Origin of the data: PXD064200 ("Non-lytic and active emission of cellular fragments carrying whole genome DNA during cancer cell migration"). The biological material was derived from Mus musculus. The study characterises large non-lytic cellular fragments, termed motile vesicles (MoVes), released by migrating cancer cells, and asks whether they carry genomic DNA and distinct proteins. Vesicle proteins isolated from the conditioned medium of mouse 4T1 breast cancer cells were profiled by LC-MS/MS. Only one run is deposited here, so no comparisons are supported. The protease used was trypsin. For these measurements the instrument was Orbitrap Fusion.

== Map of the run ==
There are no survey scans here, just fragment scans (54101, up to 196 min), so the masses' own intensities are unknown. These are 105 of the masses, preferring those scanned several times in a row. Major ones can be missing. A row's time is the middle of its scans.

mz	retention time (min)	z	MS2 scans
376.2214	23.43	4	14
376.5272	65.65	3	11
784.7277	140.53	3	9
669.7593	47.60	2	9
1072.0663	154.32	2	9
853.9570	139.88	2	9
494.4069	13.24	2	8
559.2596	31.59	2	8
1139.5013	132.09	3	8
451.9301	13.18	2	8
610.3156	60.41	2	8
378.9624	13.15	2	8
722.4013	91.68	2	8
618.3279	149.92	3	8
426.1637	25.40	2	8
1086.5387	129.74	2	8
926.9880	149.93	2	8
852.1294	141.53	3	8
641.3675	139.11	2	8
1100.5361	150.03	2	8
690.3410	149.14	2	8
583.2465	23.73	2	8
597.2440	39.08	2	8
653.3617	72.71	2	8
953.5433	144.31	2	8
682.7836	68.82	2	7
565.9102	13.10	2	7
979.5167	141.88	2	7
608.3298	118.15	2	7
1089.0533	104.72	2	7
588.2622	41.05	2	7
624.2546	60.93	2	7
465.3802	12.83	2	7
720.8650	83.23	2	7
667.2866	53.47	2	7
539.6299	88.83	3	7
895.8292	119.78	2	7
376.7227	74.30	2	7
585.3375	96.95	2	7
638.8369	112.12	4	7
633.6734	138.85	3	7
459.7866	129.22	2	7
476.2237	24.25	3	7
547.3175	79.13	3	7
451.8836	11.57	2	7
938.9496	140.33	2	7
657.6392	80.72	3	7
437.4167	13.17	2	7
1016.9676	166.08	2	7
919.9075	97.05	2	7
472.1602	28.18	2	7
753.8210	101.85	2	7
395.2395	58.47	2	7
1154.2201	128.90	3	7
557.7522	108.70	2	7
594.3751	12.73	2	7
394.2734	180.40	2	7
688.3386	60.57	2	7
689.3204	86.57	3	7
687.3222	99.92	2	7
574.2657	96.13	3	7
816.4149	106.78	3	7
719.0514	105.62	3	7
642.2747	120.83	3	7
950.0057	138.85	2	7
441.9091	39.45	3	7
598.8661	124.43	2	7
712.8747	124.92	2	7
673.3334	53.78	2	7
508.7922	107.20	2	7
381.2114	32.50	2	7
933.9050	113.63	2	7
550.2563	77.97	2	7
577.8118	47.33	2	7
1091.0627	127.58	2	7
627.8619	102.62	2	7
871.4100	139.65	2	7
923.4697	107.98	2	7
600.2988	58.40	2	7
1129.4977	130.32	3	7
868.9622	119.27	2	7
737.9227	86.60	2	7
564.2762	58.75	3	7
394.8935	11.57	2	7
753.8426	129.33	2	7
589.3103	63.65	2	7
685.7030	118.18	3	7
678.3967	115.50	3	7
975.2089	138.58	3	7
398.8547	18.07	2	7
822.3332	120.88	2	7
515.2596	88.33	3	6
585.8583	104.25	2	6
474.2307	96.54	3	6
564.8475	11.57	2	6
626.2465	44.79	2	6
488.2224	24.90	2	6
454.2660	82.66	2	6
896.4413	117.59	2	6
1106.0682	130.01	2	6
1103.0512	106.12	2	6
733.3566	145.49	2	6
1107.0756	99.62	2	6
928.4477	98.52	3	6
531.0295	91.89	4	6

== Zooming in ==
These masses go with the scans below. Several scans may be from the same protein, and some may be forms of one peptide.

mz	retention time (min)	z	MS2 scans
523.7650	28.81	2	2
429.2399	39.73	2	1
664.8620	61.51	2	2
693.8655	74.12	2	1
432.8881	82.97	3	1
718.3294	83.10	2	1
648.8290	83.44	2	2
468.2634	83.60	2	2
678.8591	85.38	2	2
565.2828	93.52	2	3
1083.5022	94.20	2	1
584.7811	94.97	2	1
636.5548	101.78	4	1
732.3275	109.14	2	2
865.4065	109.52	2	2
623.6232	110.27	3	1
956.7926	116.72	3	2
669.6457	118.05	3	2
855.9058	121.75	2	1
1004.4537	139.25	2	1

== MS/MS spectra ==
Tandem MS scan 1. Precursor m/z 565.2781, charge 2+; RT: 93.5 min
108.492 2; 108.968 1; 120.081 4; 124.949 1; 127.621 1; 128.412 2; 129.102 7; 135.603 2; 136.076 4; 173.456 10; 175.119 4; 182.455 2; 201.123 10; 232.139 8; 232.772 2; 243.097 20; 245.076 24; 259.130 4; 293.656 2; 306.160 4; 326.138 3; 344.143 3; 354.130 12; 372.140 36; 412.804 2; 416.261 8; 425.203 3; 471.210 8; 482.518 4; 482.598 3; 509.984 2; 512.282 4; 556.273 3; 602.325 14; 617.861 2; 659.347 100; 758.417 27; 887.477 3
What each peak is: [(175.119, "y1 +R"), (232.139, "y2 +G"), (416.261, "y4 +AL"), (602.325, "y6 +GE"), (659.347, "y7 +G"), (758.417, "y8 +V"), (243.097, "b2 +(+27.99)-VD"), (372.140, "b3 +E"), (471.210, "b4 +V"), (354.130, "b3-H2O"), (344.143, "a3"), (556.273, "precursor-H2O²⁺"), (245.076, "DE internal")]
Call: (+27.99)-VDEVGGEALGR (85%)

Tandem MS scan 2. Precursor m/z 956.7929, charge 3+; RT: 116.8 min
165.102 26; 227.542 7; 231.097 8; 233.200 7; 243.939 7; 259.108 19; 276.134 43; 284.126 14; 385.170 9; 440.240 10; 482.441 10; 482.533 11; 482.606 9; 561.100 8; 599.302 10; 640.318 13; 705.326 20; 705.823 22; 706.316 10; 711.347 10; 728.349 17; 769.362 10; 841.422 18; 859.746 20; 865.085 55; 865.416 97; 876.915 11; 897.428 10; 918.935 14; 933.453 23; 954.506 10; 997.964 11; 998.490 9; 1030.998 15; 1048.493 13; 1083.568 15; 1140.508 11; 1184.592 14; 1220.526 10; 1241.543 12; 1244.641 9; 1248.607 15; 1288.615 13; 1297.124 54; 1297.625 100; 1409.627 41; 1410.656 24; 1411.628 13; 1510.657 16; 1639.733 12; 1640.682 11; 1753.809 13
What each peak is: [(440.240, "y3 +HQR"), (640.318, "y5 +AE"), (769.362, "y6 +E"), (897.428, "y7 +Q"), (1140.508, "y9 +NE"), (1241.543, "y10 +T"), (1409.627, "y12 +PA"), (705.326, "y12²⁺"), (1639.733, "y14 +ET"), (876.915, "y15²⁺ +L"), (933.453, "y16²⁺ +I"), (997.964, "y17²⁺ +E"), (1048.493, "y18²⁺ +T"), (1248.607, "y22²⁺"), (1297.124, "y23²⁺ +P"), (865.085, "y23³⁺"), (276.134, "b2 +FQ"), (1288.615, "y23-NH3²⁺"), (259.108, "b2-NH3"), (284.126, "PGE internal"), (385.170, "PGET internal"), (599.302, "PGETLT internal"), (705.823, "y12²⁺ 13C"), (865.416, "y23³⁺ 13C"), (1297.625, "y23²⁺ 13C")]
Call: FQPGETLTEILETPATNEQEAEHQR (99%)

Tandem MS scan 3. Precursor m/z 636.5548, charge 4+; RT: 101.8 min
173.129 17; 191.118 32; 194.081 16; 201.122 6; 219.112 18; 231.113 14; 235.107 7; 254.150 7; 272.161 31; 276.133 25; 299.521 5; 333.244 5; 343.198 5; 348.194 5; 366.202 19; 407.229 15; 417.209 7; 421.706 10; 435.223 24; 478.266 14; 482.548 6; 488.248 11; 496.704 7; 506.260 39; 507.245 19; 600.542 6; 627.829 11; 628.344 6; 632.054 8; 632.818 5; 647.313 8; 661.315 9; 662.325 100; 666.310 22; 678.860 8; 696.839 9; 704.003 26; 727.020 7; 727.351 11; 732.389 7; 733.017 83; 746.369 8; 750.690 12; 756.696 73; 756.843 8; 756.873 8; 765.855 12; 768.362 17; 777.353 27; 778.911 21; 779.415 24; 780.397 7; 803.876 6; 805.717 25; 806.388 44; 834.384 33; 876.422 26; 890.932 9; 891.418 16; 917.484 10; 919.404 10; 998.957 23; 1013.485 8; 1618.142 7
What each peak is: [(662.325, "y5"), (777.353, "y6 +D"), (876.422, "y7 +V"), (1013.485, "y8 +H"), (507.245, "y8²⁺"), (627.829, "y10²⁺ +KL"), (890.932, "y14²⁺"), (998.957, "y16²⁺ +SE"), (666.310, "y16³⁺"), (704.003, "y17³⁺ +L"), (733.017, "y18³⁺ +S"), (756.696, "y19³⁺ +A"), (805.717, "y20³⁺ +F"), (276.133, "b3 +GAF"), (765.855, "b14²⁺"), (834.384, "b15²⁺ +H"), (756.843, "y12-H2O²⁺"), (756.873, "b14-H2O²⁺"), (632.054, "precursor-H2O⁴⁺"), (173.129, "SL-CO internal"), (191.118, "AF-CO internal"), (201.122, "SL internal"), (219.112, "AF internal"), (254.150, "ASL-H2O internal"), (272.161, "ASL internal")]
Call: GAFASLSELHC(+58.01)DKLHVDPENFR (99%)

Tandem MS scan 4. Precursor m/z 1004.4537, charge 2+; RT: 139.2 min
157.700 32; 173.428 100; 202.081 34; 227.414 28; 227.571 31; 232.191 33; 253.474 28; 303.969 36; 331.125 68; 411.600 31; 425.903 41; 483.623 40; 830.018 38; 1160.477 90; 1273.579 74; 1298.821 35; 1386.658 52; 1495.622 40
What each peak is: [(1160.477, "y9"), (1273.579, "y10 +I"), (1386.658, "y11 +L"), (202.081, "b2 +SN"), (331.125, "b3 +E")]
Call: SNEYQLIDC(+58.01)AQYFLDK (90%)

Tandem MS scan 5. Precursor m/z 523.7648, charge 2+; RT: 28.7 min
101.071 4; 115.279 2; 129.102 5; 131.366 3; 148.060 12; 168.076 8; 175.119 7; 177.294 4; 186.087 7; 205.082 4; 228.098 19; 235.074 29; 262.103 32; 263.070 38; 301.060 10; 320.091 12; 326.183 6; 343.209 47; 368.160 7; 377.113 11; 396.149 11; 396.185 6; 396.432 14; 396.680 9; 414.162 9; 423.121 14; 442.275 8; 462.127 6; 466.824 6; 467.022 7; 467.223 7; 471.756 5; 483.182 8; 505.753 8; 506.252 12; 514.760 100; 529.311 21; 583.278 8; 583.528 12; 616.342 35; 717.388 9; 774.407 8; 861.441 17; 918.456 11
What each peak is: [(175.119, "y1 +R"), (343.209, "y3 +PA"), (442.275, "y4 +V"), (529.311, "y5 +S"), (616.342, "y6 +S"), (717.388, "y7 +T"), (774.407, "y8 +G"), (861.441, "y9 +S"), (918.456, "y10 +G"), (186.087, "b2 +QG"), (326.183, "y3-NH3"), (168.076, "b2-H2O"), (414.162, "b5-NH3"), (101.071, "a1"), (514.760, "precursor-H2O²⁺")]
Call: QGSGTSSVPAR (99%)

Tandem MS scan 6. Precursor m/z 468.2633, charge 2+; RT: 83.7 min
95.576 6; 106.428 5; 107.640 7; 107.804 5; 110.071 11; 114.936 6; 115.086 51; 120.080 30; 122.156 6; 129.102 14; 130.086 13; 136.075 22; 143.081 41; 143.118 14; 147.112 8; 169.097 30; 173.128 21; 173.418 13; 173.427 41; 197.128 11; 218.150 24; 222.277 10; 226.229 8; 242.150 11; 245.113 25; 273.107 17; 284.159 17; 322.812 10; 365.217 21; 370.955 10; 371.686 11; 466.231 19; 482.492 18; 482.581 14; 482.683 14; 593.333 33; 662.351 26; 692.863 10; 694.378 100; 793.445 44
What each peak is: [(147.112, "y1 +K"), (218.150, "y2 +A"), (365.217, "y3 +F"), (593.333, "y5 +S(+27.99)L"), (694.378, "y6 +T"), (793.445, "y7 +V"), (143.081, "b2 +AA"), (242.150, "b3 +V"), (129.102, "y1-H2O"), (130.086, "y1-NH3"), (115.086, "a2"), (120.080, "imm(F)")]
Call: AAVTS(+27.99)LFAK (85%)

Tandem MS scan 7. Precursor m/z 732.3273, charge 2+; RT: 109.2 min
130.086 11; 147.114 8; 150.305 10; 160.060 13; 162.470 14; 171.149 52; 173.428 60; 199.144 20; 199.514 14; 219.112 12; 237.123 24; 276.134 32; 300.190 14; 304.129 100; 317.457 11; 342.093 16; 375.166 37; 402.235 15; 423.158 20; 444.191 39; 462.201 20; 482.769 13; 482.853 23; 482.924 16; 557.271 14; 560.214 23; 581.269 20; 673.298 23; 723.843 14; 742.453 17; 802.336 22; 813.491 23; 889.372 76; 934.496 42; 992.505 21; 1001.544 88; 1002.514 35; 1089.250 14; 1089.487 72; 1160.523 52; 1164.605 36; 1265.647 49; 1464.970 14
What each peak is: [(147.114, "y1 +K"), (423.158, "y3 +C(+58.01)D"), (560.214, "y4 +H"), (673.298, "y5 +L"), (802.336, "y6 +E"), (889.372, "y7 +S"), (1089.487, "y9 +SL"), (1160.523, "y10 +A"), (304.129, "b3 +(+27.99)-GAF"), (375.166, "b4 +A"), (462.201, "b5 +S"), (130.086, "y1-NH3"), (444.191, "b5-H2O"), (557.271, "b6-H2O"), (276.134, "a3"), (219.112, "AF internal")]
Call: (+27.99)-GAFASLSELHC(+58.01)DK (90%)

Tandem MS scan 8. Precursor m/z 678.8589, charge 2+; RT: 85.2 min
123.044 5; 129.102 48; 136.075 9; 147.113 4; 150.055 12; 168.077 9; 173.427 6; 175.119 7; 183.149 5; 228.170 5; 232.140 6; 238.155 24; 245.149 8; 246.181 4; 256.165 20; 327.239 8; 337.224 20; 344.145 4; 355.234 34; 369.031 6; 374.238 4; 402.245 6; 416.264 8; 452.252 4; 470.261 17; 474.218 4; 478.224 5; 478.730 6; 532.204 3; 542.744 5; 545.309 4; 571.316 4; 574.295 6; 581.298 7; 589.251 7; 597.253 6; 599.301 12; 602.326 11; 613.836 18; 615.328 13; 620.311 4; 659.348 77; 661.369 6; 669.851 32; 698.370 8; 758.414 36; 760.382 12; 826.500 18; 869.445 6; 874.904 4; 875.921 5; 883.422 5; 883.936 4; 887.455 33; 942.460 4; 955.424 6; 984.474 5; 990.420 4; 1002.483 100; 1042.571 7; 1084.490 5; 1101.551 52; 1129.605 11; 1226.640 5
Relative to scan 1, the neutral mass is about 227.16 Da heavier. Shared peaks include that scan's y1, y2, y4, y6, y7 and y8. Shifted by that mass: that scan's b2 to 470.261 (b4 here), b3 to 599.301 (b5 here), b4 to 698.370 (b6 here).
What each peak is: [(175.119, "y1 +R"), (232.140, "y2 +G"), (416.264, "y4 +AL"), (545.309, "y5 +E"), (602.326, "y6 +G"), (659.348, "y7 +G"), (758.414, "y8 +V"), (887.455, "y9 +E"), (1002.483, "y10 +D"), (1101.551, "y11 +V"), (615.328, "y12²⁺ +K"), (256.165, "b2 +(+27.99)-VK"), (355.234, "b3 +V"), (470.261, "b4 +D"), (599.301, "b5 +E"), (698.370, "b6 +V"), (869.445, "y9-H2O"), (984.474, "y10-H2O"), (238.155, "b2-H2O"), (337.224, "b3-H2O"), (452.252, "b4-H2O"), (581.298, "b5-H2O"), (228.170, "a2"), (327.239, "a3"), (669.851, "precursor-H2O²⁺"), (344.145, "VDE internal")]
Call: (+27.99)-VKVDEVGGEALGR (90%)

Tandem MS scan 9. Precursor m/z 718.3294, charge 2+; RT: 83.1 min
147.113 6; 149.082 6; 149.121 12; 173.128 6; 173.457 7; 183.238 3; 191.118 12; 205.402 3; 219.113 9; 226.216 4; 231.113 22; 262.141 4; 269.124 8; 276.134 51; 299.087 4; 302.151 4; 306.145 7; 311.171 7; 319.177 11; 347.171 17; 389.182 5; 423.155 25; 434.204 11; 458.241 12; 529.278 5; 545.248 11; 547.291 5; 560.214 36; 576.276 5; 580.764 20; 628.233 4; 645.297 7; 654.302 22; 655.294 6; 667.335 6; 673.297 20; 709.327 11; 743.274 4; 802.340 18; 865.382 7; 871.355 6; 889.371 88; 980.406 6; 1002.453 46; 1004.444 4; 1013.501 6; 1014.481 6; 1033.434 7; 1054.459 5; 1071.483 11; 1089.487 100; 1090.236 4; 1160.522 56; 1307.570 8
Compared with scan 7, the neutral mass is about 28.00 Da lighter. Shared peaks include scan 7's y1, y3, y4, y5, y6, y7, y9 and y10. Moved by the same mass: scan 7's b3 to 276.134, b4 to 347.171, b5 to 434.204.
What each peak is: [(147.113, "y1 +K"), (262.141, "y2 +D"), (423.155, "y3 +C(+58.01)"), (560.214, "y4 +H"), (673.297, "y5 +L"), (802.340, "y6 +E"), (889.371, "y7 +S"), (1002.453, "y8 +L"), (1089.487, "y9 +S"), (545.248, "y9²⁺"), (1160.522, "y10 +A"), (580.764, "y10²⁺"), (654.302, "y11²⁺ +F"), (276.134, "b3 +GAF"), (347.171, "b4 +A"), (434.204, "b5 +S"), (547.291, "b6 +L"), (1013.501, "b10"), (655.294, "y5-H2O"), (871.355, "y7-H2O"), (1071.483, "y9-H2O"), (645.297, "y11-H2O²⁺"), (529.278, "b6-H2O"), (319.177, "a4"), (709.327, "precursor-H2O²⁺"), (191.118, "AF-CO internal"), (219.113, "AF internal"), (306.145, "FAS internal")]
Call: GAFASLSELHC(+58.01)DK (99%)

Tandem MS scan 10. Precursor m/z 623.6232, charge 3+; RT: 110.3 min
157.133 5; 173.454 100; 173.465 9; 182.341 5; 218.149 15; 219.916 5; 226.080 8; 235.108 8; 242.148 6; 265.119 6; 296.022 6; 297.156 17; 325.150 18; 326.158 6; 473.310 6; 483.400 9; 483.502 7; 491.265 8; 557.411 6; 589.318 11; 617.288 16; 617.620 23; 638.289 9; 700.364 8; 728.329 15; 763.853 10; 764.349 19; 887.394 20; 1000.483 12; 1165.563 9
What each peak is: [(218.149, "y2 +AK"), (589.318, "y5 +LEE"), (887.394, "y7 +C(+58.01)H"), (1000.483, "y8 +L"), (728.329, "y11²⁺ +YEY"), (763.853, "y12²⁺ +A"), (638.289, "y10-NH3²⁺"), (226.080, "b2-NH3"), (325.150, "b3-NH3"), (617.288, "precursor-H2O³⁺"), (617.620, "precursor-NH3³⁺"), (764.349, "y12²⁺ 13C")]
Call: QNVAYEYLC(+58.01)HLEEAK as its M+1 isotope (90%)

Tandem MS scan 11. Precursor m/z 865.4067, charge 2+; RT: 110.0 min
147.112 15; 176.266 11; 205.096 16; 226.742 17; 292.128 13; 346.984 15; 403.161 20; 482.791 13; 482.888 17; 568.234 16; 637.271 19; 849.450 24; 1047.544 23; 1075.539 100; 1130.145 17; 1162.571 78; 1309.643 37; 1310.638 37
What each peak is: [(147.112, "y1 +K"), (849.450, "y7"), (1075.539, "y9 +PE"), (1162.571, "y10 +S"), (1309.643, "y11 +F"), (205.096, "b2 +FG"), (292.128, "b3 +S"), (568.234, "b5 +EF"), (403.161, "b4-H2O"), (1310.638, "y11 13C")]
Call: FGSEFSPELQAS(+27.99)FQK (80%)

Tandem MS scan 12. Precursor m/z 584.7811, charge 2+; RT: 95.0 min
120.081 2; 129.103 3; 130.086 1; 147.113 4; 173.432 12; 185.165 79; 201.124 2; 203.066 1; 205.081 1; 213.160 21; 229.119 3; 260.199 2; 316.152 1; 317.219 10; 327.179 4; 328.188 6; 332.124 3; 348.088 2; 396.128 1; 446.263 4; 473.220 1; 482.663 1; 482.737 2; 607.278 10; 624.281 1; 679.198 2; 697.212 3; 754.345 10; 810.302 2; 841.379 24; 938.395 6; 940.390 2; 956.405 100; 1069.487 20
What each peak is: [(147.113, "y1 +K"), (260.199, "y2 +L"), (317.219, "y3 +G"), (446.263, "y4 +E"), (607.278, "y5 +C(+58.01)"), (754.345, "y6 +F"), (841.379, "y7 +S"), (956.405, "y8 +D"), (1069.487, "y9 +L"), (213.160, "b2 +VL"), (328.188, "b3 +D"), (129.103, "y1-H2O"), (130.086, "y1-NH3"), (938.395, "y8-H2O"), (185.165, "a2"), (201.124, "LD-CO internal"), (203.066, "DS internal"), (229.119, "LD internal"), (316.152, "LDS internal"), (348.088, "C(+58.01)EG internal"), (120.081, "imm(F)")]
Call: VLDSFC(+58.01)EGLK (99%)

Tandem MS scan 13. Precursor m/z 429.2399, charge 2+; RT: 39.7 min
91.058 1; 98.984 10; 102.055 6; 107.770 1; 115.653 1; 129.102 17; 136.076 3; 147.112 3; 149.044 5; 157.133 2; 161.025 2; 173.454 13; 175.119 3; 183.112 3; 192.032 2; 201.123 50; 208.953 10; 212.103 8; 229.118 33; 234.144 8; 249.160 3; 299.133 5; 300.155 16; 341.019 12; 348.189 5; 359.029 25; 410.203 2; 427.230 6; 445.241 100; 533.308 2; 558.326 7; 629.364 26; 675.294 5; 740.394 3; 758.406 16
What each peak is: [(147.112, "y1 +K"), (234.144, "y2 +S"), (348.189, "y3 +N"), (445.241, "y4 +P"), (558.326, "y5 +I"), (629.364, "y6 +A"), (758.406, "y7 +E"), (229.118, "b2 +VE"), (300.155, "b3 +A"), (129.102, "y1-H2O"), (427.230, "y4-H2O"), (740.394, "y7-H2O"), (201.123, "a2"), (212.103, "PN internal"), (299.133, "PNS internal"), (102.055, "imm(E)")]
Call: VEAIPNSK (99%)

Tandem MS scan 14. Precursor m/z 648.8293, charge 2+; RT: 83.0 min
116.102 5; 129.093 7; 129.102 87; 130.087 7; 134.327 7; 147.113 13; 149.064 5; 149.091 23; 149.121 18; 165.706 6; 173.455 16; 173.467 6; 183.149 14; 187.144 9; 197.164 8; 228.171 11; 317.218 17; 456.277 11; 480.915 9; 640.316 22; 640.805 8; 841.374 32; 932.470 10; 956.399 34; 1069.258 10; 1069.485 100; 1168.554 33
Compared with scan 12, the neutral mass is about 128.10 Da heavier. The peaks in common include that scan's y1, y3, y7, y8 and y9. Shifted by that mass: that scan's b3 to 456.277 (b4 here).
What each peak is: [(147.113, "y1 +K"), (317.218, "y3 +GL"), (841.374, "y7"), (956.399, "y8 +D"), (1069.485, "y9 +L"), (1168.554, "y10 +V"), (228.171, "b2 +KV"), (456.277, "b4 +LD"), (129.102, "y1-H2O"), (130.087, "y1-NH3"), (640.316, "precursor-NH3²⁺")]
Call: KVLDSFC(+58.01)EGLK (99%)

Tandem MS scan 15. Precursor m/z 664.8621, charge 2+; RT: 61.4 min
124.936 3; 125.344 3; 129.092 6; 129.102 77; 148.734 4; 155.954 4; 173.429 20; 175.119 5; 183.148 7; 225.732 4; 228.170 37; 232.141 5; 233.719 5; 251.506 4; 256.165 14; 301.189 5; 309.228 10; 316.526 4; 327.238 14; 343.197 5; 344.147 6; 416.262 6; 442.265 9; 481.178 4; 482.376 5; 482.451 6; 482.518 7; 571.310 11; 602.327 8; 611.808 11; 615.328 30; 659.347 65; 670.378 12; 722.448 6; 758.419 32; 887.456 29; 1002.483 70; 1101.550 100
Relative to scan 8, the neutral mass is about 27.99 Da lighter. Shared peaks include that scan's y4, y6, y7, y8, y9, y10, y11 and y12²⁺. Shifted by that mass: scan 8's b2 to 228.170, b3 to 327.238, b4 to 442.265, b5 to 571.310, b6 to 670.378.
What each peak is: [(175.119, "y1 +R"), (232.141, "y2 +G"), (416.262, "y4 +AL"), (602.327, "y6 +GE"), (659.347, "y7 +G"), (758.419, "y8 +V"), (887.456, "y9 +E"), (1002.483, "y10 +D"), (1101.550, "y11 +V"), (615.328, "y12²⁺ +K"), (228.170, "b2 +VK"), (327.238, "b3 +V"), (442.265, "b4 +D"), (571.310, "b5 +E"), (670.378, "b6 +V"), (309.228, "b3-H2O"), (343.197, "KVD internal"), (344.147, "VDE internal")]
Call: VKVDEVGGEALGR (99%)

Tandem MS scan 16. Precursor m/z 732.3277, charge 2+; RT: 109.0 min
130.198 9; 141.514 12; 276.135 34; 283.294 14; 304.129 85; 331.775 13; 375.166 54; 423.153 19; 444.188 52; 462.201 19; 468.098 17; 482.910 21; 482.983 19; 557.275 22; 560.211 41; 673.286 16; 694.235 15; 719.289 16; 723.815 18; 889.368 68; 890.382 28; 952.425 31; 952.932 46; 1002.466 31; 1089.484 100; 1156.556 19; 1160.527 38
Same precursor as scan 7 and at about the same time. The peaks in common include scan 7's b4, b5, y3, y4, y5, y7, y9 and y10.
What each peak is: [(423.153, "y3 +C(+58.01)DK"), (560.211, "y4 +H"), (673.286, "y5 +L"), (889.368, "y7 +SE"), (1002.466, "y8 +L"), (1089.484, "y9 +S"), (1160.527, "y10 +A"), (304.129, "b3 +(+27.99)-GAF"), (375.166, "b4 +A"), (462.201, "b5 +S"), (444.188, "b5-H2O"), (557.275, "b6-H2O"), (276.135, "a3"), (723.815, "precursor-NH3²⁺")]
Call: (+27.99)-GAFASLSELHC(+58.01)DK (90%)

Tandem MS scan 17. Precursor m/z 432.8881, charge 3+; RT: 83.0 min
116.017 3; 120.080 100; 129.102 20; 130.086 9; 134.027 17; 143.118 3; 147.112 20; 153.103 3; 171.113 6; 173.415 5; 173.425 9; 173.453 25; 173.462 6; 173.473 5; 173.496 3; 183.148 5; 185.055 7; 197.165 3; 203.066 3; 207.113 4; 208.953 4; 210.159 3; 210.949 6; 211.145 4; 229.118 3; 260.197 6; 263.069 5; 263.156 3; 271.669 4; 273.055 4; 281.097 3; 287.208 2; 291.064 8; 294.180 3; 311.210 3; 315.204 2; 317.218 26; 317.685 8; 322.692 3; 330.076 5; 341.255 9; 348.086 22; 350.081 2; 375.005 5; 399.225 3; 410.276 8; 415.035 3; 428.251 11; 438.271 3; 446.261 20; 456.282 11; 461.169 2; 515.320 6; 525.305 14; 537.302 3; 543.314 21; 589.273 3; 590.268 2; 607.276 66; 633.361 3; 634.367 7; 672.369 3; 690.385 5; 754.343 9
The same neutral mass as scan 14, at another charge and at about the same time. Recurring here: that scan's b4, y1 and y3.
What each peak is: [(147.112, "y1 +K"), (260.197, "y2 +L"), (317.218, "y3 +G"), (446.261, "y4 +E"), (607.276, "y5 +C(+58.01)"), (754.343, "y6 +F"), (341.255, "b3 +KVL"), (456.282, "b4 +D"), (543.314, "b5 +S"), (690.385, "b6 +F"), (129.102, "y1-H2O"), (130.086, "y1-NH3"), (428.251, "y4-H2O"), (210.159, "b2-H2O"), (211.145, "b2-NH3"), (438.271, "b4-H2O"), (525.305, "b5-H2O"), (263.156, "b5-H2O²⁺"), (672.369, "b6-H2O"), (515.320, "a5"), (143.118, "GL-CO internal"), (171.113, "GL internal"), (185.055, "DS-H2O internal"), (203.066, "DS internal"), (229.118, "LD internal"), (263.069, "C(+58.01)E-CO internal"), (273.055, "C(+58.01)E-H2O internal"), (291.064, "C(+58.01)E internal"), (330.076, "C(+58.01)EG-H2O internal"), (348.086, "C(+58.01)EG internal"), (461.169, "C(+58.01)EGL internal"), (120.080, "imm(F)")]
Call: KVLDSFC(+58.01)EGLK (99%)

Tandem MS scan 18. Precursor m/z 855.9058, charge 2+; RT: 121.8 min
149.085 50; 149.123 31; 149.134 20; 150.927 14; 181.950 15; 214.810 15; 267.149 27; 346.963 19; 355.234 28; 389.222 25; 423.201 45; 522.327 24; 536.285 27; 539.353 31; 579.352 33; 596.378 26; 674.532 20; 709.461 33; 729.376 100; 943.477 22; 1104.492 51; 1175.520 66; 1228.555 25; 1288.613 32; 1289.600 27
What each peak is: [(729.376, "y6"), (943.477, "y8 +DV"), (1104.492, "y9 +C(+58.01)"), (1175.520, "y10 +A"), (1288.613, "y11 +L"), (423.201, "b3 +FFQ"), (536.285, "b4 +L"), (267.149, "a2")]
Call: FFQLAC(+58.01)DVPELQDK (90%)

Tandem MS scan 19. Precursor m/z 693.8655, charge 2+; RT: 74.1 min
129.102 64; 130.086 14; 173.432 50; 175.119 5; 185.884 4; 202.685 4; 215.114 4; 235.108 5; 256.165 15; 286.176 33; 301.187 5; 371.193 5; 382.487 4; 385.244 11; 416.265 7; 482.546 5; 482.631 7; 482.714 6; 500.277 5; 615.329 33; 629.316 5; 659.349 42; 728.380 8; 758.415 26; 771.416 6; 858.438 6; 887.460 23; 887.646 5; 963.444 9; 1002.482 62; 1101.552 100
What each peak is: [(175.119, "y1 +R"), (416.265, "y4 +ALG"), (659.349, "y7 +GGE"), (758.415, "y8 +V"), (887.460, "y9 +E"), (1002.482, "y10 +D"), (1101.552, "y11 +V"), (286.176, "b2 +VK(+58.01)"), (385.244, "b3 +V"), (500.277, "b4 +D"), (629.316, "b5 +E"), (728.380, "b6 +V"), (215.114, "y2-NH3"), (371.193, "y8-NH3²⁺")]
Call: VK(+58.01)VDEVGGEALGR (45%) or (+58.01)-VKVDEVGGEALGR (5%)

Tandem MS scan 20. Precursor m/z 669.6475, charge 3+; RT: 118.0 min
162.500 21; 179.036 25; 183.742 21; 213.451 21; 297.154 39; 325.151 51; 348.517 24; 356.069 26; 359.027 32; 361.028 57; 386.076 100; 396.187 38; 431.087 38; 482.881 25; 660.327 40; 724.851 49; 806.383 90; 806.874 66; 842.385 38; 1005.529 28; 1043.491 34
What each peak is: [(1043.491, "y8"), (660.327, "y10²⁺ +YL"), (724.851, "y11²⁺ +E"), (806.383, "y12²⁺ +Y"), (325.151, "b3 +(-17.03)-QNV"), (396.187, "b4 +A"), (297.154, "a3")]
Call: (-17.03)-QNVAYEYLC(+58.01)HLEEAKR (90%)

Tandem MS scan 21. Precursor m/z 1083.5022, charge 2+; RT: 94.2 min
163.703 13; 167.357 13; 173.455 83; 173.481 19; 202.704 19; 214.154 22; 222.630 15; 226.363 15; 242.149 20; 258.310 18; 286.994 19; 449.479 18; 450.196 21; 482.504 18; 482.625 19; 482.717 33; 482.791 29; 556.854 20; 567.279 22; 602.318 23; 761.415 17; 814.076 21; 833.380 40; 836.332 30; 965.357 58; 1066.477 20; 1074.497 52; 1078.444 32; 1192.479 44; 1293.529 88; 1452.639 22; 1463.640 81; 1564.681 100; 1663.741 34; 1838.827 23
What each peak is: [(965.357, "y7"), (1078.444, "y8 +I"), (1192.479, "y9 +N"), (1293.529, "y10 +T"), (1463.640, "y12 +GL"), (1564.681, "y13 +T"), (1663.741, "y14 +V"), (242.149, "b2 +QL"), (602.318, "b6"), (214.154, "a2"), (1074.497, "precursor-H2O²⁺")]
Call: QLSSSVTGLTNIEEENC(+58.01)QR (99%)

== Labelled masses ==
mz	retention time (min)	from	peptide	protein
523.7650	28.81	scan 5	QGSGTSSVPAR	Slco2a1
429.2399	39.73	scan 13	VEAIPNSK	Slc1a4
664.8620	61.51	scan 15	VKVDEVGGEALGR	Hemoglobin fetal subunit beta (P02081) of Bos taurus (or a close relative), a contaminant
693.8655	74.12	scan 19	VK(+58.01)VDEVGGEALGR (only a guess)	Hemoglobin fetal subunit beta (P02081) of Bos taurus (or a close relative), a contaminant, if the peptide is right
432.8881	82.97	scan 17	KVLDSFC(+58.01)EGLK	Hemoglobin fetal subunit beta (P02081) of Bos taurus (or a close relative), a contaminant
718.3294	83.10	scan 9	GAFASLSELHC(+58.01)DK	Hemoglobin fetal subunit beta (P02081) of Bos taurus (or a close relative), a contaminant
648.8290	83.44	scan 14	KVLDSFC(+58.01)EGLK	Hemoglobin fetal subunit beta (P02081) of Bos taurus (or a close relative), a contaminant
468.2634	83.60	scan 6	AAVTS(+27.99)LFAK	Hemoglobin fetal subunit beta (P02081) of Bos taurus (or a close relative), a contaminant
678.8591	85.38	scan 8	(+27.99)-VKVDEVGGEALGR	Hemoglobin fetal subunit beta (P02081) of Bos taurus (or a close relative), a contaminant
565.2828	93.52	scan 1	(+27.99)-VDEVGGEALGR	Hemoglobin fetal subunit beta (P02081) of Bos taurus (or a close relative), a contaminant
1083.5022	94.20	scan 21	QLSSSVTGLTNIEEENC(+58.01)QR	Iqgap1
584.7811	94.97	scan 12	VLDSFC(+58.01)EGLK	Hemoglobin fetal subunit beta (P02081) of Bos taurus (or a close relative), a contaminant
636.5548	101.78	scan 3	GAFASLSELHC(+58.01)DKLHVDPENFR	Hemoglobin fetal subunit beta (P02081) of Bos taurus (or a close relative), a contaminant
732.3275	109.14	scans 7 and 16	(+27.99)-GAFASLSELHC(+58.01)DK	Hemoglobin fetal subunit beta (P02081) of Bos taurus (or a close relative), a contaminant
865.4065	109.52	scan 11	FGSEFSPELQAS(+27.99)FQK (uncertain)	Hemoglobin fetal subunit beta (P02081) of Bos taurus (or a close relative), a contaminant, if the peptide is right
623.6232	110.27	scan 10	QNVAYEYLC(+58.01)HLEEAK as its M+1 isotope	Iqgap1
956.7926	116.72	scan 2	FQPGETLTEILETPATNEQEAEHQR	Iqgap1
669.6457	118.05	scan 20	(-17.03)-QNVAYEYLC(+58.01)HLEEAKR	Iqgap1
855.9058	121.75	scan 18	FFQLAC(+58.01)DVPELQDK	a variant or close relative of Iqgap1
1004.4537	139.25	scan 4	SNEYQLIDC(+58.01)AQYFLDK	Gnas

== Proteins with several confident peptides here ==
- Scans 1, 3, 6, 7, 8, 9, 12, 14, 15, 16 and 17: 7 peptides of Hemoglobin fetal subunit beta (P02081, Bos taurus), a common contaminant. These scans cover residues 8-29, 65-75 and 82-103 of its 145 residues. Scans 11 and 19 may belong here too.
- Scans 2, 10, 18, 20 and 21: 5 peptides of Ras GTPase-activating-like protein IQGAP1 (Iqgap1, Q9JKF1) or of its close relatives.